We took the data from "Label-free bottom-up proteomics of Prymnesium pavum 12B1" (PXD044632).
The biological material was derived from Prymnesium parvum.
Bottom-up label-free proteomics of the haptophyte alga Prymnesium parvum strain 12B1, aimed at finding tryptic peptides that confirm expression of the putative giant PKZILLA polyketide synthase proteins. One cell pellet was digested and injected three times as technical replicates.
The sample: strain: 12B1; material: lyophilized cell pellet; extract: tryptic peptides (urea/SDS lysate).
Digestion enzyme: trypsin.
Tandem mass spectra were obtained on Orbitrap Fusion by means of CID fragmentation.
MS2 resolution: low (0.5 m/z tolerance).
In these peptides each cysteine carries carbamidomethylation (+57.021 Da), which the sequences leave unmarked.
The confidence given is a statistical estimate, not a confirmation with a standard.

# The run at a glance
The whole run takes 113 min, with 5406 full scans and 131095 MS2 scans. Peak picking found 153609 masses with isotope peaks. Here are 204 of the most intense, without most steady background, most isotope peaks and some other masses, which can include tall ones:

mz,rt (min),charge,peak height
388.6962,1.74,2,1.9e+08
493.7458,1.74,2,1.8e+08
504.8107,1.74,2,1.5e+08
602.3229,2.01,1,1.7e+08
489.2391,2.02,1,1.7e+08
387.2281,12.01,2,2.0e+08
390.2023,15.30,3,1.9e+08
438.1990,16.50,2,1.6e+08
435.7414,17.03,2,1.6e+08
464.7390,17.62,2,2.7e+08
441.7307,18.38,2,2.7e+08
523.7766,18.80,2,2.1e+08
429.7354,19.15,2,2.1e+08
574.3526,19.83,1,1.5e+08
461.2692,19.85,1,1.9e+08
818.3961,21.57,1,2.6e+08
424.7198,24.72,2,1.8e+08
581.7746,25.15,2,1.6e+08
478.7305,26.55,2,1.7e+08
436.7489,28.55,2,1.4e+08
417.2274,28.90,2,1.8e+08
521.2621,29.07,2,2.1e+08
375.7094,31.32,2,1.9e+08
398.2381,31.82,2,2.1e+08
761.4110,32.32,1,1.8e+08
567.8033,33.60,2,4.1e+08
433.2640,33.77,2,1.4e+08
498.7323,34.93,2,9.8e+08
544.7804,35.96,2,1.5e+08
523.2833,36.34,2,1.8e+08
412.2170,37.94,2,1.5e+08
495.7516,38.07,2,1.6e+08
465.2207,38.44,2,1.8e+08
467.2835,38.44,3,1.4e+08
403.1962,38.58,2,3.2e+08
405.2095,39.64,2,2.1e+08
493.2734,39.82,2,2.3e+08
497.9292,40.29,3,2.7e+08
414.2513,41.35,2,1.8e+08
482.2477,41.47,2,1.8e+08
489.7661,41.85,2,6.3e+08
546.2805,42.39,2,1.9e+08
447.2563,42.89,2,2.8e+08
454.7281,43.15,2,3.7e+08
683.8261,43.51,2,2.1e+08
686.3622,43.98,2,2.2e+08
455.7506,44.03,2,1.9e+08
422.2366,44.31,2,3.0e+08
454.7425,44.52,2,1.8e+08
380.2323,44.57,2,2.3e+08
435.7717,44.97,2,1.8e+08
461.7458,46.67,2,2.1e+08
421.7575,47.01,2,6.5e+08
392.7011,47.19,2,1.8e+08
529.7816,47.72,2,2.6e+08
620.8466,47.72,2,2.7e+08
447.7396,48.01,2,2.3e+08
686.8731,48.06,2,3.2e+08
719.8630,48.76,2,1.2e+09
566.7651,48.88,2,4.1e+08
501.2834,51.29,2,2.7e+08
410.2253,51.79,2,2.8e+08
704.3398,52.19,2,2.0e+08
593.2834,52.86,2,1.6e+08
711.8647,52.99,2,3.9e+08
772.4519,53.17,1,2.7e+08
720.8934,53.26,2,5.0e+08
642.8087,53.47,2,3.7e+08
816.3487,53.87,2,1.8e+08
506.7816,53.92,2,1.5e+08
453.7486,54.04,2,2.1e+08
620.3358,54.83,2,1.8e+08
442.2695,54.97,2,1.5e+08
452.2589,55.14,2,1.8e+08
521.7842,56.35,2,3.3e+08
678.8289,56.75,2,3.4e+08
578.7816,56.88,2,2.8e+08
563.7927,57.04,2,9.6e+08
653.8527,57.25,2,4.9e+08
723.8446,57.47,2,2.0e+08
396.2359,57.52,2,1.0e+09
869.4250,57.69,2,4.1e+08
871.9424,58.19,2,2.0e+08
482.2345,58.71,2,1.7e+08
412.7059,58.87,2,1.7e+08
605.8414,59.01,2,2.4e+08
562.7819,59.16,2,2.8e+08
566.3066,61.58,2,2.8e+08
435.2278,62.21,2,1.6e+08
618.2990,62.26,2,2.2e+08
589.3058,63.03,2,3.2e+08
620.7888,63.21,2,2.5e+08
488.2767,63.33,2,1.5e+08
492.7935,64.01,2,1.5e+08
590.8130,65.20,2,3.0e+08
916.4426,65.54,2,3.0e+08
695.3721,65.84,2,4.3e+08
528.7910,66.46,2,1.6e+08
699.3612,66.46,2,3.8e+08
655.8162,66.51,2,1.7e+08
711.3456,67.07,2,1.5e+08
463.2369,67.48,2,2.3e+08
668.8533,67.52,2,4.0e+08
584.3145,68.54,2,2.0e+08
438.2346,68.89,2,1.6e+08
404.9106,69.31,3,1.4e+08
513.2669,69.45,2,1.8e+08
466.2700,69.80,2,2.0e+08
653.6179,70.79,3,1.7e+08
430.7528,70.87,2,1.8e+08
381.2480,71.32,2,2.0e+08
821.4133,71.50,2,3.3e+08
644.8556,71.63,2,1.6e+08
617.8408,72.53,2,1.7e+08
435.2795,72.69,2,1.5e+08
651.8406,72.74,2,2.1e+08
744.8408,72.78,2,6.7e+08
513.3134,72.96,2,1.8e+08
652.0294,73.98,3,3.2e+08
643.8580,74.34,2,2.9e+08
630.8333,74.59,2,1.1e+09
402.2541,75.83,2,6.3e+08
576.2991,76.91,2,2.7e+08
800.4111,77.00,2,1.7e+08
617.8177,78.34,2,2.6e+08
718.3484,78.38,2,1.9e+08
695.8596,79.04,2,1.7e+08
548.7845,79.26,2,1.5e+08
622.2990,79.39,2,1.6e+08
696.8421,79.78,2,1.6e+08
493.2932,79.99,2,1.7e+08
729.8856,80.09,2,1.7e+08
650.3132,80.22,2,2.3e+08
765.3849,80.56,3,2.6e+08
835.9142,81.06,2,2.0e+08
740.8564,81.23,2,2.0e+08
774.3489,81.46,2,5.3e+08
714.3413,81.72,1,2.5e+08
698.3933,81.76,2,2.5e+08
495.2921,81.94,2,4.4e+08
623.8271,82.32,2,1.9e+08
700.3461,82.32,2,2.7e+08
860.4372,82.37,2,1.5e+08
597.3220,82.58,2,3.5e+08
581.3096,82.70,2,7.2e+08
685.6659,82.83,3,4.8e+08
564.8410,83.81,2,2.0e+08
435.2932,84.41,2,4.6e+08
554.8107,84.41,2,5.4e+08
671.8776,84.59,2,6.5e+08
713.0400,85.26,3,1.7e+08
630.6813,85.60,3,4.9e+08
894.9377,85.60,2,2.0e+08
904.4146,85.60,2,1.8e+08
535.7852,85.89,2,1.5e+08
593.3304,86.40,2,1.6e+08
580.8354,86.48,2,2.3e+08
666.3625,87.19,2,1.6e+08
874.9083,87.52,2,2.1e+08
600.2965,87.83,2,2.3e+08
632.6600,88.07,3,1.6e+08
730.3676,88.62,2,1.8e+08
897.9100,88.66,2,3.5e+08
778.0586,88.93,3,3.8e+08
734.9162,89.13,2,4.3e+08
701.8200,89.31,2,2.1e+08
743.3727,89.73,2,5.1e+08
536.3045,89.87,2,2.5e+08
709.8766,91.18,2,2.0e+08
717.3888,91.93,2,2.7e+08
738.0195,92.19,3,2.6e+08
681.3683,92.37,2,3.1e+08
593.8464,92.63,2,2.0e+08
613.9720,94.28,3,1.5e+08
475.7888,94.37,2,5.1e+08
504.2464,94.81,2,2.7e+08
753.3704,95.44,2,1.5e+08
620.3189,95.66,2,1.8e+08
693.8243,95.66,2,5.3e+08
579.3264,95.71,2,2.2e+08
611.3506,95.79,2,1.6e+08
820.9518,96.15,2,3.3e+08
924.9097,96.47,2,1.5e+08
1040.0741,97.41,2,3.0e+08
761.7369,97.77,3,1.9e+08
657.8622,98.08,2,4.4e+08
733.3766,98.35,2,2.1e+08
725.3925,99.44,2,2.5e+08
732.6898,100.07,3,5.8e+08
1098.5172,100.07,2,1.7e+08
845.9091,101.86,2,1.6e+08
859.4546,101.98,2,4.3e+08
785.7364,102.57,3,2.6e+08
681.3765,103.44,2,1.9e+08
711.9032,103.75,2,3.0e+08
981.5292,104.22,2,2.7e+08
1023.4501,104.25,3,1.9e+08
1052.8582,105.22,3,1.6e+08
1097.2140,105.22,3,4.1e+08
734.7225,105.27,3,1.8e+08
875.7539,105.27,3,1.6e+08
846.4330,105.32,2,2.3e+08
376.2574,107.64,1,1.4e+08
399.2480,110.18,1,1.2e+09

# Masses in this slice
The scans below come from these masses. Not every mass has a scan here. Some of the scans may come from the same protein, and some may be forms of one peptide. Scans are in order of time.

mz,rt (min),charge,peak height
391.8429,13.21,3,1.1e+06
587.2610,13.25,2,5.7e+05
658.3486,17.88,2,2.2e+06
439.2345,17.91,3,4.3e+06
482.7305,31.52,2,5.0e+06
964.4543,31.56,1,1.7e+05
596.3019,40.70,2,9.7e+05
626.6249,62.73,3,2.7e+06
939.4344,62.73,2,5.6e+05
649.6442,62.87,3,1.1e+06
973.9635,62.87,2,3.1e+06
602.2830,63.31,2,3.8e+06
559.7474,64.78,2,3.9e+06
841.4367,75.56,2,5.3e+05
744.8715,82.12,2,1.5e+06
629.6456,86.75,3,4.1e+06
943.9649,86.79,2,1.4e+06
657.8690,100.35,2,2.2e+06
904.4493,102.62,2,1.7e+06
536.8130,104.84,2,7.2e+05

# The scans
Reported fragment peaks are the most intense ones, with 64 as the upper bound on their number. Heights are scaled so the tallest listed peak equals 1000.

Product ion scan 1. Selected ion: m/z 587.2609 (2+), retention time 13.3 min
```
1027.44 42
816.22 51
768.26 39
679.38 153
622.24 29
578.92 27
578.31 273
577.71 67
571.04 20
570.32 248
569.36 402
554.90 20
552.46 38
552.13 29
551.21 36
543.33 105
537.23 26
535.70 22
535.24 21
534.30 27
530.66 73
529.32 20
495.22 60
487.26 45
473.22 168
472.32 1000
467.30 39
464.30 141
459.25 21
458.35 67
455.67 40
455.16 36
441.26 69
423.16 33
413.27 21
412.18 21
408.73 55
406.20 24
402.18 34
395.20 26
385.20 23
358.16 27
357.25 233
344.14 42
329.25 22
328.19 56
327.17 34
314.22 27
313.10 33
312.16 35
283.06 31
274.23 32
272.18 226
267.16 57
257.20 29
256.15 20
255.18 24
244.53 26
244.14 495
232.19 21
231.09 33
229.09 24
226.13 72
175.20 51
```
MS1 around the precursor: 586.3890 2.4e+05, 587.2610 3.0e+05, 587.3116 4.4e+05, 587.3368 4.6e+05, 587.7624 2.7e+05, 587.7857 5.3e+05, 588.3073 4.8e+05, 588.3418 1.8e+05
Candidate sequences:
  IDEHGSEQMK 0.99
Source protein: B30.2/SPRY domain-containing protein (AB1Y20_019703, A0AB34JRU4)
Interpreted peaks:
* 578.31 = p-H2O++
* 679.38 = y6
* 464.30 = y8-H2O++
* 495.22 = b4
* 1027.44 = b9
* 768.26 = b7
* 467.30 = a4
* 534.30 = b5-H2O
* 229.09 = b2
* 406.20 = y3

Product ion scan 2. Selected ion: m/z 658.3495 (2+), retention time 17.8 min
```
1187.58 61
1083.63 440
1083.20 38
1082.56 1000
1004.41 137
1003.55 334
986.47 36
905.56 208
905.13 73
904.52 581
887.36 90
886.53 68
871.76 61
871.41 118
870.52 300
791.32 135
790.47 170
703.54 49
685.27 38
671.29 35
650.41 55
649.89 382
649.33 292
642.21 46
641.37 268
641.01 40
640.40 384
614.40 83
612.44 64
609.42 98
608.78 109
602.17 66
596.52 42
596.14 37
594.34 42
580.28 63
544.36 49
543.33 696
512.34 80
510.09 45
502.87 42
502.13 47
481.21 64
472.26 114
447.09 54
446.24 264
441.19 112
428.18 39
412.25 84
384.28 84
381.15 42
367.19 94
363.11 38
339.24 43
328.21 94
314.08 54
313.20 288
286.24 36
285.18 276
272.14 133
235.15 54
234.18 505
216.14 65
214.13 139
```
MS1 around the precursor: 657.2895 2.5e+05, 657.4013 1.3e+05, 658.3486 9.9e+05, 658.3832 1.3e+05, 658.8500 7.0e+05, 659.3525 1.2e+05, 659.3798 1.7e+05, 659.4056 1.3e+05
Candidate sequences:
  VGGVVNSTRPDSK 0.99
Source protein: PCI domain-containing protein (AB1Y20_000231, A0AB34K7W8)
Interpreted peaks:
* 1082.56 = b11
* 904.52 = y8
* 234.18 = y2
* 1003.55 = y9
* 870.52 = b9
* 649.33 = p-H2O++
* 313.20 = b4
* 285.18 = a4
* 446.24 = y4
* 790.47 = y7
* 214.13 = b3
* 1004.41 = y9 M+1
* 871.41 = b9 M+1
* 608.78 = y12++
* 887.36 = y8-NH3
* 384.28 = a5
* 412.25 = b5
* 886.53 = y8-H2O
* 216.14 = y2-H2O
* 580.28 = y11++
* 447.09 = y4 M+1
* 703.54 = y6
* 428.18 = y4-H2O
* 986.47 = y9-NH3

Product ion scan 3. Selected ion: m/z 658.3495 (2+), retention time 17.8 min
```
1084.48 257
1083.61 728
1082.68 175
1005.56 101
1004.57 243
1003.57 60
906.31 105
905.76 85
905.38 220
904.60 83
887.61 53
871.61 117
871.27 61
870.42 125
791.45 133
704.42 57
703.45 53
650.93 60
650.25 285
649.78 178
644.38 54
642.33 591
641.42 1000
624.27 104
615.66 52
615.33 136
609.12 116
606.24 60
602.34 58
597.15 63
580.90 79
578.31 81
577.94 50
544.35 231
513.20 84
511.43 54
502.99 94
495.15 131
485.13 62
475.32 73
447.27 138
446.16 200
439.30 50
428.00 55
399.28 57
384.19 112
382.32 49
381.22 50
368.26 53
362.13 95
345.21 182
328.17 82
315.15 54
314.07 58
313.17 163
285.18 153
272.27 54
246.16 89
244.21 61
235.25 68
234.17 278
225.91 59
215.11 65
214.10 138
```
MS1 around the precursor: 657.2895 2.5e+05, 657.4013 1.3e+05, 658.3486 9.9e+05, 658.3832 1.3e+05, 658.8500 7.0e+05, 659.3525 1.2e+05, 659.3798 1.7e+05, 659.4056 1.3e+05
Same precursor as scan 2 and at about the same time. The peaks in common include that scan's b3, b4, b9, b11, y2, y4, y6 and y9.
Candidate sequences:
  VGGVVNSTRPDSK 0.99
Source protein: PCI domain-containing protein (AB1Y20_000231, A0AB34K7W8)
Interpreted peaks:
* 234.17 = y2
* 446.16 = y4
* 1082.68 = b11
* 313.17 = b4
* 285.18 = a4
* 214.10 = b3
* 870.42 = b9
* 384.19 = a5
* 871.27 = b9 M+1
* 1003.57 = y9
* 602.34 = y5
* 703.45 = y6

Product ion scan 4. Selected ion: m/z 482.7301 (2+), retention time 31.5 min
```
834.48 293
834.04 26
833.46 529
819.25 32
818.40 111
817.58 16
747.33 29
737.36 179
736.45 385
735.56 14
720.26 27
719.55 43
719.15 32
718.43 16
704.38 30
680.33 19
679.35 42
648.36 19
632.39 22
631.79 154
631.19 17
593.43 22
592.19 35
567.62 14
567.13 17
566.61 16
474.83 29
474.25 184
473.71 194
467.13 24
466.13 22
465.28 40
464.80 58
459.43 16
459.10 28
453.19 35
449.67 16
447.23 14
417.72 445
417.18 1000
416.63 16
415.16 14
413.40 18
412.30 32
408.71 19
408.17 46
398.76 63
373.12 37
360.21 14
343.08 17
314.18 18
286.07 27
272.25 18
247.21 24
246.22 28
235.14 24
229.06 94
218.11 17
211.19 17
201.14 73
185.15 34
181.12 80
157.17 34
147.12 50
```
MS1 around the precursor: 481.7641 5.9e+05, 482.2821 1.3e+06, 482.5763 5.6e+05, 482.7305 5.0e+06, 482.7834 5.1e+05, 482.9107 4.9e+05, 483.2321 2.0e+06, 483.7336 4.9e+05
Candidate sequences:
  MPGSTCLAK 0.99
Source protein: B30.2/SPRY domain-containing protein (AB1Y20_019703, A0AB34JRU4)
Interpreted peaks:
* 417.18 = y8++
* 833.46 = y8
* 736.45 = y7
* 473.71 = p-H2O++
* 737.36 = y7 M+1
* 818.40 = b8
* 229.06 = b2
* 147.12 = y1
* 679.35 = y6
* 373.12 = b4
* 819.25 = b8 M+1
* 747.33 = b7
* 246.22 = y4++
* 286.07 = b3
* 680.33 = y6 M+1

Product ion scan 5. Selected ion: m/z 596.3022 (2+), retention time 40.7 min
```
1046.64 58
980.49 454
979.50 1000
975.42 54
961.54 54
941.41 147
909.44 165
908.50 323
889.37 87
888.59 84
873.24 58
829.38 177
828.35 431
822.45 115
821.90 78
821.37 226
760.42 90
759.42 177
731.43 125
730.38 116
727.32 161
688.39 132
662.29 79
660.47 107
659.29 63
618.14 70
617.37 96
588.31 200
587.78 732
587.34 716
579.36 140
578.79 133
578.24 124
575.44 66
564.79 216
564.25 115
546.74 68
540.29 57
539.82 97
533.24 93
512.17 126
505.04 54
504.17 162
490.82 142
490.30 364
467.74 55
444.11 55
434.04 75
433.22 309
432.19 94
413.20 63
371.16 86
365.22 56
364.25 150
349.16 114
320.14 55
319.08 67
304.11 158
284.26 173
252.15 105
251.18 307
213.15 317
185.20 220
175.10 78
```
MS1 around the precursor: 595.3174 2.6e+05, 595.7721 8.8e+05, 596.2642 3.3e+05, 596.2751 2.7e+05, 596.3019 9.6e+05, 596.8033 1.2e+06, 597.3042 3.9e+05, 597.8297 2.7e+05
Candidate sequences:
  VIASGM(+15.99)LAEER 0.99
Source protein: B30.2/SPRY domain-containing protein (AB1Y20_019703, A0AB34JRU4)
Interpreted peaks:
* 979.50 = y9
* 587.78 = p-H2O++
* 980.49 = y9 M+1
* 490.30 = y9++
* 908.50 = y8
* 213.15 = b2
* 433.22 = y3
* 821.37 = y7
* 185.20 = a2
* 759.42 = b8
* 284.26 = b3
* 909.44 = y8 M+1
* 504.17 = y4
* 304.11 = y2
* 688.39 = b7
* 731.43 = a8
* 617.37 = y5
* 760.42 = b8 M+1
* 371.16 = b4
* 888.59 = b9
* 175.10 = y1
* 434.04 = y3 M+1
* 546.74 = y10++
* 575.44 = b6
* 961.54 = y9-H2O
* 505.04 = y4 M+1

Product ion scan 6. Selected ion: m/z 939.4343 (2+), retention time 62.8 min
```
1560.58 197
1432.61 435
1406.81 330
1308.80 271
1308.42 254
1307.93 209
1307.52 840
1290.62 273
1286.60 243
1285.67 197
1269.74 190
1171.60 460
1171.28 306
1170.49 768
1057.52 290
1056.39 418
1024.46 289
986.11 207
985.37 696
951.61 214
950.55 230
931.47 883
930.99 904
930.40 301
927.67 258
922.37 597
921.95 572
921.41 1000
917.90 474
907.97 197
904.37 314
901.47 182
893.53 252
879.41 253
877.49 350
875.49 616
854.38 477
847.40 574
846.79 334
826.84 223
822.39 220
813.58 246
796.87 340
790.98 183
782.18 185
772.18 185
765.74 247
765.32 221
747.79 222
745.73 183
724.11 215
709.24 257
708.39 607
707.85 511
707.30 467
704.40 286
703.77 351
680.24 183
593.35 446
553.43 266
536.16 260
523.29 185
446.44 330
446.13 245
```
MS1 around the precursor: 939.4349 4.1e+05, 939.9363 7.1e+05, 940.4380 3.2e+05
Candidate sequences:
  GQTGQVHNAMFNFGANGK 0.99
Source protein: GS catalytic domain-containing protein (AB1Y20_016737, A0AB34IBY2)
Interpreted peaks:
* 1307.52 = y12
* 1170.49 = y11
* 985.37 = y9
* 708.39 = b7
* 854.38 = y8
* 707.30 = y7
* 593.35 = y6
* 1432.61 = b13
* 1056.39 = y10
* 703.77 = y13++
* 796.87 = y15++
* 846.79 = y16++
* 446.44 = y5
* 1406.81 = y13
* 930.40 = p-H2O++
* 1057.52 = y10 M+1
* 1024.46 = b10
* 1290.62 = y12-NH3
* 553.43 = b6-H2O
* 709.24 = b7 M+1
* 893.53 = b9
* 822.39 = b8
* 1285.67 = b12
* 1560.58 = b15
* 680.24 = a7

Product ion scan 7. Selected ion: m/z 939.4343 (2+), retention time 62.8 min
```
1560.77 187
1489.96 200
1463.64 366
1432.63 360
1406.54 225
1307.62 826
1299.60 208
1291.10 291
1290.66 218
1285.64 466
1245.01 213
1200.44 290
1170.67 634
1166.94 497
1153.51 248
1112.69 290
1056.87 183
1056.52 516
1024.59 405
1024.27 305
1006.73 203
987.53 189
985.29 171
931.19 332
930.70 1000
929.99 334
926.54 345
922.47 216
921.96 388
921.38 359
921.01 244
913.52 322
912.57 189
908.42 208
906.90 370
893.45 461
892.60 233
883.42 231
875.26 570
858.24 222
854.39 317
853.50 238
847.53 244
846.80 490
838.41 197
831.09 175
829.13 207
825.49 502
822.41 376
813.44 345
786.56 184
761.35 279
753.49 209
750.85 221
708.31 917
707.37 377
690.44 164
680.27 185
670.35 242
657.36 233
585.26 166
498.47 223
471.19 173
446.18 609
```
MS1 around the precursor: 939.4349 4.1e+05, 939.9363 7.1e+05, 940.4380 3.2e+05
The same precursor as scan 6 and at about the same time. The peaks in common include that scan's y5, y7, y8, y10, y11, y12, y13 and y16++.
Candidate sequences:
  GQTGQVHNAMFNFGANGK 0.99
Source protein: GS catalytic domain-containing protein (AB1Y20_016737, A0AB34IBY2)
Interpreted peaks:
* 930.70 = p-H2O++
* 708.31 = b7
* 1307.62 = y12
* 1170.67 = y11
* 446.18 = y5
* 1056.52 = y10
* 846.80 = y16++
* 1285.64 = b12
* 893.45 = b9
* 1024.59 = b10
* 707.37 = y7
* 822.41 = b8
* 1432.63 = b13
* 854.39 = y8
* 1153.51 = b11-H2O or y11-NH3
* 1406.54 = y13
* 1290.66 = y12-NH3
* 1560.77 = b15
* 680.27 = a7
* 690.44 = b7-H2O or y7-NH3

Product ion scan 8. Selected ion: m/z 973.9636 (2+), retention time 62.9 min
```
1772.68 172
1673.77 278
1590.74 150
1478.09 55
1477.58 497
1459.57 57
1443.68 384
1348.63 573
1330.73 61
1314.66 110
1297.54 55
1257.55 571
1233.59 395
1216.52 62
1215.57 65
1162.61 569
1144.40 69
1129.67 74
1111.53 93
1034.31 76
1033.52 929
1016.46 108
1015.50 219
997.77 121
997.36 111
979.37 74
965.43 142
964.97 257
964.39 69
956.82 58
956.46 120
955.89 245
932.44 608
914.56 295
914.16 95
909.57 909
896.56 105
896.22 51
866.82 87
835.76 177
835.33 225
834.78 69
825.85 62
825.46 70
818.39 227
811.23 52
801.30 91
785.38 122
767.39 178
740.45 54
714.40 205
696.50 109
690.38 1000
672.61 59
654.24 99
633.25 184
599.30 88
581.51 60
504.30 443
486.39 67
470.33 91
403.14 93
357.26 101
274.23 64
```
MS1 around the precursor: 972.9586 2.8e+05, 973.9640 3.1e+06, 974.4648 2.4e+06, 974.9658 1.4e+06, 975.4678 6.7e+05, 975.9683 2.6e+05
Candidate sequences:
  LTAALEDAETNQGETEVR 0.99
Source protein: PCI domain-containing protein (AB1Y20_000231, A0AB34K7W8)
Interpreted peaks:
* 690.38 = y6
* 1033.52 = y9
* 932.44 = y8
* 1348.63 = y12
* 1257.55 = b12
* 1162.61 = y10
* 1477.58 = y13
* 504.30 = y4
* 1233.59 = y11
* 1443.68 = b14
* 914.56 = b9
* 1673.77 = b16
* 964.97 = p-H2O++
* 818.39 = y7
* 1015.50 = b10
* 714.40 = b7
* 633.25 = y5
* 767.39 = b8-H2O
* 1590.74 = y14
* 785.38 = b8
* 1314.66 = b13
* 696.50 = b7-H2O
* 896.56 = b9-H2O
* 357.26 = b4
* 1111.53 = b11-H2O
* 403.14 = y3
* 801.30 = y7-NH3
* 470.33 = b5
* 599.30 = b6
* 866.82 = y16++
* 1129.67 = b11
* 1144.40 = y10-H2O
* 486.39 = y4-H2O
* 1215.57 = y11-H2O
* 274.23 = y2
* 1330.73 = y12-H2O
* 1459.57 = y13-H2O
* 1297.54 = b13-NH3

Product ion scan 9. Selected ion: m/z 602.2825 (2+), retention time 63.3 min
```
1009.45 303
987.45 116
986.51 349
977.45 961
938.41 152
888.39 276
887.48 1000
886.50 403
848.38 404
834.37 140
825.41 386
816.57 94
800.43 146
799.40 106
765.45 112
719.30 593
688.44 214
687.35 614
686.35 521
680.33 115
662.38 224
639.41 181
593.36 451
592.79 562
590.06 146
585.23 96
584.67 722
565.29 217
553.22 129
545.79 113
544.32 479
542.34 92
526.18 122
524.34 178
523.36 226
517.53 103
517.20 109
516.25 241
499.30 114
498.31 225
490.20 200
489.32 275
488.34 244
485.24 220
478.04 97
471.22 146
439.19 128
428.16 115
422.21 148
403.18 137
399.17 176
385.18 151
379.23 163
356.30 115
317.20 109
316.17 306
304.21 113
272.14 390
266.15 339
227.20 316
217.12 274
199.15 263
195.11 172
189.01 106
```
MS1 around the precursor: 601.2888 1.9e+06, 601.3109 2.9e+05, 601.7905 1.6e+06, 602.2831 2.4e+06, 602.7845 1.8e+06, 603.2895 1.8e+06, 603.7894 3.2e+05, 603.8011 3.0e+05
Candidate sequences:
  LLEEGGDWER 0.99
Source protein: PCI domain-containing protein (AB1Y20_000231, A0AB34K7W8)
Interpreted peaks:
* 977.45 = y8
* 719.30 = y6
* 593.36 = p-H2O++
* 848.38 = y7
* 227.20 = b2
* 489.32 = y8++
* 199.15 = a2
* 662.38 = y5
* 485.24 = b4
* 356.30 = b3
* 545.79 = y9++
* 304.21 = y2
* 542.34 = b5

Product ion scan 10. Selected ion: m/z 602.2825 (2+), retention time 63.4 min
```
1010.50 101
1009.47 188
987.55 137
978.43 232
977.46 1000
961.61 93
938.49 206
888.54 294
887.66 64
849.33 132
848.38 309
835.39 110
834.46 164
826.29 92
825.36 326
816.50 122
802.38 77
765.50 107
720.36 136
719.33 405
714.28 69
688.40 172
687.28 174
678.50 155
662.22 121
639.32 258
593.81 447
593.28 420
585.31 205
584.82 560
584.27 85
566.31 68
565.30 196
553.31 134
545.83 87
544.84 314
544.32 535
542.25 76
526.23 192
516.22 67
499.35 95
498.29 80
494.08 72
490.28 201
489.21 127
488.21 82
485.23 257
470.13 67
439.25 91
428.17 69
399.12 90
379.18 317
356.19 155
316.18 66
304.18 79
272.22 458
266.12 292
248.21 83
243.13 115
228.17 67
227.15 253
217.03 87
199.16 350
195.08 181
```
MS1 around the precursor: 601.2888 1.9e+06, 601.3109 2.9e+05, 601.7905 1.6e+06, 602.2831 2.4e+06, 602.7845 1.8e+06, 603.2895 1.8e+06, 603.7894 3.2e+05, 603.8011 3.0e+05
The same precursor as scan 9 and at about the same time. The peaks in common include scan 9's b4, b5, y2, y5, y6, y7, y8 and y8++.
Candidate sequences:
  LLEEGGDWER 0.99
Source protein: PCI domain-containing protein (AB1Y20_000231, A0AB34K7W8)
Interpreted peaks:
* 977.46 = y8
* 593.28 = p-H2O++
* 719.33 = y6
* 199.16 = a2
* 848.38 = y7
* 485.23 = b4
* 227.15 = b2
* 978.43 = y8 M+1
* 490.28 = y3
* 356.19 = b3
* 720.36 = y6 M+1
* 849.33 = y7 M+1
* 489.21 = y8++
* 662.22 = y5
* 304.18 = y2
* 542.25 = b5
* 714.28 = b7

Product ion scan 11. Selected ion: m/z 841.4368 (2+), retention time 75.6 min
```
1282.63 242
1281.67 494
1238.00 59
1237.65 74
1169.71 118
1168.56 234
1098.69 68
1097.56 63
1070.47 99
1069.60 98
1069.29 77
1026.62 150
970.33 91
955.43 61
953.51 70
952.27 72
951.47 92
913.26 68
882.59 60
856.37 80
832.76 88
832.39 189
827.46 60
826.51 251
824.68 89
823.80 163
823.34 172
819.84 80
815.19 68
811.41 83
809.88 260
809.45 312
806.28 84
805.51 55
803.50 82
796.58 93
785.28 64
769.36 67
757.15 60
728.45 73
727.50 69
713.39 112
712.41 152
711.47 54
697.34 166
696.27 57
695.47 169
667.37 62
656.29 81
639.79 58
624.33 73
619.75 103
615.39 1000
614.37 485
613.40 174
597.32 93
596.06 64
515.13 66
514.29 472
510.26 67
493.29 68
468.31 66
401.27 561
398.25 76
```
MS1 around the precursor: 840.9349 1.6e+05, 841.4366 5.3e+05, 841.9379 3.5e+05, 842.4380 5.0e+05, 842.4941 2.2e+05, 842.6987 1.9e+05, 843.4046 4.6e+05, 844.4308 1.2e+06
Candidate sequences:
  VGEVAEAAEGGVVLPER 0.99
Source protein: DNA polymerase V (AB1Y20_020151, A0AB34JUA7)
Interpreted peaks:
* 401.27 = y3
* 1281.67 = b14
* 514.29 = y4
* 809.45 = y8-NH3
* 826.51 = y8
* 1282.63 = b14 M+1
* 1168.56 = b13
* 832.39 = p-H2O++
* 613.40 = y5
* 695.47 = y6-NH3
* 712.41 = y6
* 1026.62 = y10
* 1169.71 = b13 M+1
* 1069.60 = b12
* 656.29 = b7
* 856.37 = b9
* 727.50 = b8
* 769.36 = y7
* 515.13 = y4 M+1
* 1097.56 = y11
* 955.43 = y9
* 827.46 = y8 M+1
* 696.27 = y6-NH3 M+1

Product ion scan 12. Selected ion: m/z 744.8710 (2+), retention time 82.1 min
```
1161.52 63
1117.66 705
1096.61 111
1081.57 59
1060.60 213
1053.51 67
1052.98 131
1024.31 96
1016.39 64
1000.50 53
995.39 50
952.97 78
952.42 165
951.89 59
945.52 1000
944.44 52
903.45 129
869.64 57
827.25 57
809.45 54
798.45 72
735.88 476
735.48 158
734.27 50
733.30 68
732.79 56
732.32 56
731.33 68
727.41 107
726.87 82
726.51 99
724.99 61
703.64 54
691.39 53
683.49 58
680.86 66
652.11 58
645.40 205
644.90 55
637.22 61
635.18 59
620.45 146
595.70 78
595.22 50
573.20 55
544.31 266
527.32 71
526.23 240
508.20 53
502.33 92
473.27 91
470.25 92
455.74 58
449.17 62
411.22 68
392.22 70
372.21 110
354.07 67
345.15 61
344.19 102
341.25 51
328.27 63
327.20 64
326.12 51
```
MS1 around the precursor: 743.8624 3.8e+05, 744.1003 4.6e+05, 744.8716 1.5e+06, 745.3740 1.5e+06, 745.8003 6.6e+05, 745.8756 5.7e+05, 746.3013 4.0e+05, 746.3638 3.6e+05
Candidate sequences:
  AGSGVGDPDLFQVAR 0.99
Source protein: Lipid-binding serum glycoprotein N-terminal domain-containing protein (AB1Y20_018046, A0AB34JMC5)
Interpreted peaks:
* 945.52 = y8
* 1117.66 = y10
* 735.88 = p-H2O++
* 544.31 = b7
* 526.23 = b7-H2O
* 1060.60 = y9
* 620.45 = y5
* 372.21 = b5
* 344.19 = a5
* 473.27 = y4 or y8++
* 527.32 = b7-H2O M+1
* 411.22 = b6-H2O
* 680.86 = y13++
* 327.20 = y3-H2O

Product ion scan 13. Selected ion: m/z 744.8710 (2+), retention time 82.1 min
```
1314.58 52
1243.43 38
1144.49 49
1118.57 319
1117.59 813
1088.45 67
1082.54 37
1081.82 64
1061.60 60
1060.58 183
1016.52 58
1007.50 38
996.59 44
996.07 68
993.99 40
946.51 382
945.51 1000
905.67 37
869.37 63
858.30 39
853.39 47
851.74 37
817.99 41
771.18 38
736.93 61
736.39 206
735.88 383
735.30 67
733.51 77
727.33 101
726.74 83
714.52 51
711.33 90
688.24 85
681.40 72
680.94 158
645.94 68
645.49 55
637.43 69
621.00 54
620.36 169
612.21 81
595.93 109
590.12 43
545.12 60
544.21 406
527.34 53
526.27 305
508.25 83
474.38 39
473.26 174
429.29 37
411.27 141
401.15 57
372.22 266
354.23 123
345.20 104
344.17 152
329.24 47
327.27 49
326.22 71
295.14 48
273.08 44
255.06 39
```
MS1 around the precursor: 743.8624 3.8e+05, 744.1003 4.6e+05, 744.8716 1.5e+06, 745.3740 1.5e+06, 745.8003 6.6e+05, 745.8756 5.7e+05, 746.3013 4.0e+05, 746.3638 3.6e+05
The same precursor as scan 12 and at about the same time. The peaks in common include that scan's b5, b7, y5, y8, y9, y10 and y13++.
Candidate sequences:
  AGSGVGDPDLFQVAR 0.99
Source protein: Lipid-binding serum glycoprotein N-terminal domain-containing protein (AB1Y20_018046, A0AB34JMC5)
Interpreted peaks:
* 945.51 = y8
* 1117.59 = y10
* 544.21 = b7
* 735.88 = p-H2O++
* 946.51 = y8 M+1
* 1118.57 = y10 M+1
* 526.27 = b7-H2O
* 372.22 = b5
* 1060.58 = y9
* 473.26 = y4
* 620.36 = y5
* 680.94 = y13++
* 344.17 = a5
* 411.27 = b6-H2O
* 354.23 = b5-H2O
* 345.20 = y3
* 733.51 = y6
* 637.43 = y12++
* 869.37 = b10
* 1061.60 = y9 M+1
* 545.12 = b7 M+1
* 1016.52 = b11
* 401.15 = a6
* 527.34 = b7-H2O M+1
* 1314.58 = b14
* 1144.49 = b12
* 273.08 = b4
* 474.38 = y4 M+1
* 255.06 = b4-H2O
* 429.29 = b6

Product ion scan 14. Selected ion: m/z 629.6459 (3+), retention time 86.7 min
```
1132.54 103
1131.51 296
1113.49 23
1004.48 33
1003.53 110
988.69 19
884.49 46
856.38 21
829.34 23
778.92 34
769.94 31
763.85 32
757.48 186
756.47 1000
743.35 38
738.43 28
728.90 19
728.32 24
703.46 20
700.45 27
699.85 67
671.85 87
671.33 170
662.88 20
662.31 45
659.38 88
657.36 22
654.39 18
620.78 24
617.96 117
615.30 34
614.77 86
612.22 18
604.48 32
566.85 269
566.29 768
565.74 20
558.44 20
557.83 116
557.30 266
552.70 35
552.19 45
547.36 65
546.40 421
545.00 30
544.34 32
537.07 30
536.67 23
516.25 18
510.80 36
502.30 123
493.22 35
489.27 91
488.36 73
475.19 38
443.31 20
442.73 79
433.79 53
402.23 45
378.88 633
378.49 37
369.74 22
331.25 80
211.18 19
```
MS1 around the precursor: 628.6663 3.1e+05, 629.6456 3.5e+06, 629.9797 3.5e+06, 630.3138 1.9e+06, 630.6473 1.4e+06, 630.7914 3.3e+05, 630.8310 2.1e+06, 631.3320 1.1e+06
Candidate sequences:
  GATMATHWFQPLGSAGVR 0.99
Source protein: GS catalytic domain-containing protein (AB1Y20_016737, A0AB34IBY2)
Interpreted peaks:
* 756.47 = y8
* 566.29 = b10++
* 378.88 = y8++
* 546.40 = y6
* 1131.51 = b10
* 557.30 = b10-H2O++
* 757.48 = y8 M+1
* 671.33 = b12++
* 502.30 = b9++
* 1003.53 = b9
* 1132.54 = b10 M+1
* 489.27 = y5
* 659.38 = y7
* 614.77 = b11++
* 331.25 = y3
* 442.73 = y9++
* 699.85 = b13++
* 547.36 = y6 M+1
* 433.79 = y9-H2O++
* 884.49 = y9
* 402.23 = y4
* 662.31 = b12-H2O++
* 743.35 = b14++
* 493.22 = b9-H2O++
* 778.92 = b15++
* 1004.48 = b9 M+1
* 763.85 = y14++
* 738.43 = y8-H2O
* 728.32 = y13++
* 1113.49 = b10-H2O
* 829.34 = y15++
* 856.38 = b8

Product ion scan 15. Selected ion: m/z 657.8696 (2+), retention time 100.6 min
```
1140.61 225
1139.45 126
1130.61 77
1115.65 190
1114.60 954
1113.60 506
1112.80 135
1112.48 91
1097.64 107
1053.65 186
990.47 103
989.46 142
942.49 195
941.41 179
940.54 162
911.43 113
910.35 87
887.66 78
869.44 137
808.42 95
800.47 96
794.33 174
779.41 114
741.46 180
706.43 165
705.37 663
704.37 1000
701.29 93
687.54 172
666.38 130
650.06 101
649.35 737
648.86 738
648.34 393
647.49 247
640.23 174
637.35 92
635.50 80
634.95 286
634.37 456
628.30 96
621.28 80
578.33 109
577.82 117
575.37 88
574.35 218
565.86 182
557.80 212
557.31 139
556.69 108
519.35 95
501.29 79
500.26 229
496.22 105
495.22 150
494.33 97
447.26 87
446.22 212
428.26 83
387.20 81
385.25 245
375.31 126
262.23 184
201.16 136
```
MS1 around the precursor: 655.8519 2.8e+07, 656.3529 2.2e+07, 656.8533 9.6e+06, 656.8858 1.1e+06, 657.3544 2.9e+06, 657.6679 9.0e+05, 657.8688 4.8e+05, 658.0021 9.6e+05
Candidate sequences:
  ALAGDSLLQALSR 0.99
Source protein: DNA polymerase V (AB1Y20_020151, A0AB34JUA7)
Interpreted peaks:
* 648.86 = p-H2O++
* 1113.60 = y11-NH3
* 1140.61 = b12
* 574.35 = y5
* 446.22 = y4
* 1053.65 = b11
* 262.23 = y2
* 565.86 = y11++
* 741.46 = b8
* 687.54 = y6
* 940.54 = b10
* 869.44 = b9
* 375.31 = y3
* 800.47 = y7
* 628.30 = b7
* 575.37 = y5 M+1
* 447.26 = y4 M+1
* 428.26 = b5
* 887.66 = y8
* 1130.61 = y11

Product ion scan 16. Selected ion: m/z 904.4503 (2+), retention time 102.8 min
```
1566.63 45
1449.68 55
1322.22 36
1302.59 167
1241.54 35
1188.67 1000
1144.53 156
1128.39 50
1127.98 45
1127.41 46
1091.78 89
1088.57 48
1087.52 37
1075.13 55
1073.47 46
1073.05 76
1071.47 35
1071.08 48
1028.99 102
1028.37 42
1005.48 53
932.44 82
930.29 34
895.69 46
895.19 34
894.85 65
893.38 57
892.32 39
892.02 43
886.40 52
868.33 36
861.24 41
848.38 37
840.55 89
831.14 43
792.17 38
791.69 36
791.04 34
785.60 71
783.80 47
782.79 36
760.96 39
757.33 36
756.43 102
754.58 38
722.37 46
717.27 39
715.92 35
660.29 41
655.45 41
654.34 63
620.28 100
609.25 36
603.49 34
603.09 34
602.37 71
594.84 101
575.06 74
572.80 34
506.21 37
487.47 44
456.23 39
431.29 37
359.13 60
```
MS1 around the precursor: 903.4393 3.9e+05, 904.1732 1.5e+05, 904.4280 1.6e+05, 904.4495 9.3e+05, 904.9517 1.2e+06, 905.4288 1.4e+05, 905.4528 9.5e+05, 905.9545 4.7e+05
Candidate sequences:
  TWAFNPPTGNLYIGEK 0.99
Source protein: B30.2/SPRY domain-containing protein (AB1Y20_019703, A0AB34JRU4)
Interpreted peaks:
* 1188.67 = y11
* 1302.59 = y12
* 594.84 = y11++
* 620.28 = b5
* 602.37 = b5-H2O
* 359.13 = b3
* 893.38 = y8
* 1449.68 = y13
* 722.37 = y6
* 1073.47 = y10-H2O
* 760.96 = y14++
* 717.27 = b6
* 506.21 = b4
* 609.25 = y5

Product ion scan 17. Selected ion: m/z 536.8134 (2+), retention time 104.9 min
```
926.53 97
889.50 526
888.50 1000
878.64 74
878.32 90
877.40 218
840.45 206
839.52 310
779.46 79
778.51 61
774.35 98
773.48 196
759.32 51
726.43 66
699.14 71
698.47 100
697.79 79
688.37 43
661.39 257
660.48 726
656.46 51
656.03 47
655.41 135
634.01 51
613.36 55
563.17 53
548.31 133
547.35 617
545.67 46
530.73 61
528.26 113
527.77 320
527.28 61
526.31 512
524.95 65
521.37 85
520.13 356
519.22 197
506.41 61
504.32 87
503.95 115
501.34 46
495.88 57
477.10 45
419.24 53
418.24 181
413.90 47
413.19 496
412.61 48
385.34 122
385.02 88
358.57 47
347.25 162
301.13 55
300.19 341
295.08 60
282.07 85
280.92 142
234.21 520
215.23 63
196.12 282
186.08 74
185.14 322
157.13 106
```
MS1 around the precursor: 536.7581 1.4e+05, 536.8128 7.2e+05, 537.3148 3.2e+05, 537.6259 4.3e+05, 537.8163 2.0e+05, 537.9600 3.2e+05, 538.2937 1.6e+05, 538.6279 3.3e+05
Candidate sequences:
  ALDLLEALSK 0.99
Source protein: DNA polymerase V (AB1Y20_020151, A0AB34JUA7)
Interpreted peaks:
* 888.50 = y8
* 660.48 = y6
* 547.35 = y5
* 889.50 = y8 M+1
* 234.21 = y2
* 526.31 = b5
* 413.19 = b4
* 300.19 = b3
* 185.14 = b2
* 527.77 = p-H2O++
* 839.52 = b8
* 661.39 = y6 M+1
* 840.45 = b8 M+1
* 773.48 = y7
* 418.24 = y4
* 347.25 = y3
* 655.41 = b6
* 548.31 = y5 M+1
* 385.34 = a4
* 157.13 = a2
* 698.47 = a7
* 774.35 = y7 M+1
* 926.53 = b9
* 726.43 = b7
* 527.28 = b5 M+1
* 419.24 = y4 M+1
* 501.34 = y9++

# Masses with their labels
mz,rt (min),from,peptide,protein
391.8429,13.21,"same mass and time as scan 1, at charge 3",IDEHGSEQMK,B30.2/SPRY domain-containing protein (A0AB34JRU4)
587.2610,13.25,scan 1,IDEHGSEQMK,B30.2/SPRY domain-containing protein (A0AB34JRU4)
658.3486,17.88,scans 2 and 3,VGGVVNSTRPDSK,PCI domain-containing protein (A0AB34K7W8)
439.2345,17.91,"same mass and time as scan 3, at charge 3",VGGVVNSTRPDSK,PCI domain-containing protein (A0AB34K7W8)
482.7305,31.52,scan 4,MPGSTCLAK,B30.2/SPRY domain-containing protein (A0AB34JRU4)
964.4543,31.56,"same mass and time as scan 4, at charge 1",MPGSTCLAK,B30.2/SPRY domain-containing protein (A0AB34JRU4)
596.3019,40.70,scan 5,VIASGM(+15.99)LAEER,B30.2/SPRY domain-containing protein (A0AB34JRU4)
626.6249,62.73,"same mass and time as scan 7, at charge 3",GQTGQVHNAMFNFGANGK,GS catalytic domain-containing protein (A0AB34IBY2)
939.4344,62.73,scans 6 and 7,GQTGQVHNAMFNFGANGK,GS catalytic domain-containing protein (A0AB34IBY2)
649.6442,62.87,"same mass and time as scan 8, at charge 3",LTAALEDAETNQGETEVR,PCI domain-containing protein (A0AB34K7W8)
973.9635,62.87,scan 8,LTAALEDAETNQGETEVR,PCI domain-containing protein (A0AB34K7W8)
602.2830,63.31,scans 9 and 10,LLEEGGDWER,PCI domain-containing protein (A0AB34K7W8)
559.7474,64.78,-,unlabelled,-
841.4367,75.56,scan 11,VGEVAEAAEGGVVLPER,DNA polymerase V (A0AB34JUA7)
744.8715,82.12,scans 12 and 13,AGSGVGDPDLFQVAR,Lipid-binding serum glycoprotein N-terminal domain-containing protein (A0AB34JMC5)
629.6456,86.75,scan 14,GATMATHWFQPLGSAGVR,GS catalytic domain-containing protein (A0AB34IBY2)
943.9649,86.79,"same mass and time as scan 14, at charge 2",GATMATHWFQPLGSAGVR,GS catalytic domain-containing protein (A0AB34IBY2)
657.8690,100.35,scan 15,ALAGDSLLQALSR,DNA polymerase V (A0AB34JUA7)
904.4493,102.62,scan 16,TWAFNPPTGNLYIGEK,B30.2/SPRY domain-containing protein (A0AB34JRU4)
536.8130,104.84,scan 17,ALDLLEALSK,DNA polymerase V (A0AB34JUA7)

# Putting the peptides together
- Scans 1, 4, 5 and 16: 4 peptides of B30.2/SPRY domain-containing protein (AB1Y20_019703, A0AB34JRU4). These scans cover residues 29-39, 88-113 and 128-136 of its 206 residues.
- Scans 2, 3, 8, 9 and 10: 3 peptides of PCI domain-containing protein (AB1Y20_000231, A0AB34K7W8). These scans cover residues 83-100, 166-175 and 349-361 of its 388 residues.
- Scans 6, 7 and 14: 2 peptides of GS catalytic domain-containing protein (AB1Y20_016737, A0AB34IBY2). These scans cover residues 115-132 and 134-151 of its 743 residues.
- Scans 11, 15 and 17: 3 peptides of DNA polymerase V (AB1Y20_020151, A0AB34JUA7). These scans cover residues 58-70, 552-568 and 924-933 of its 1265 residues.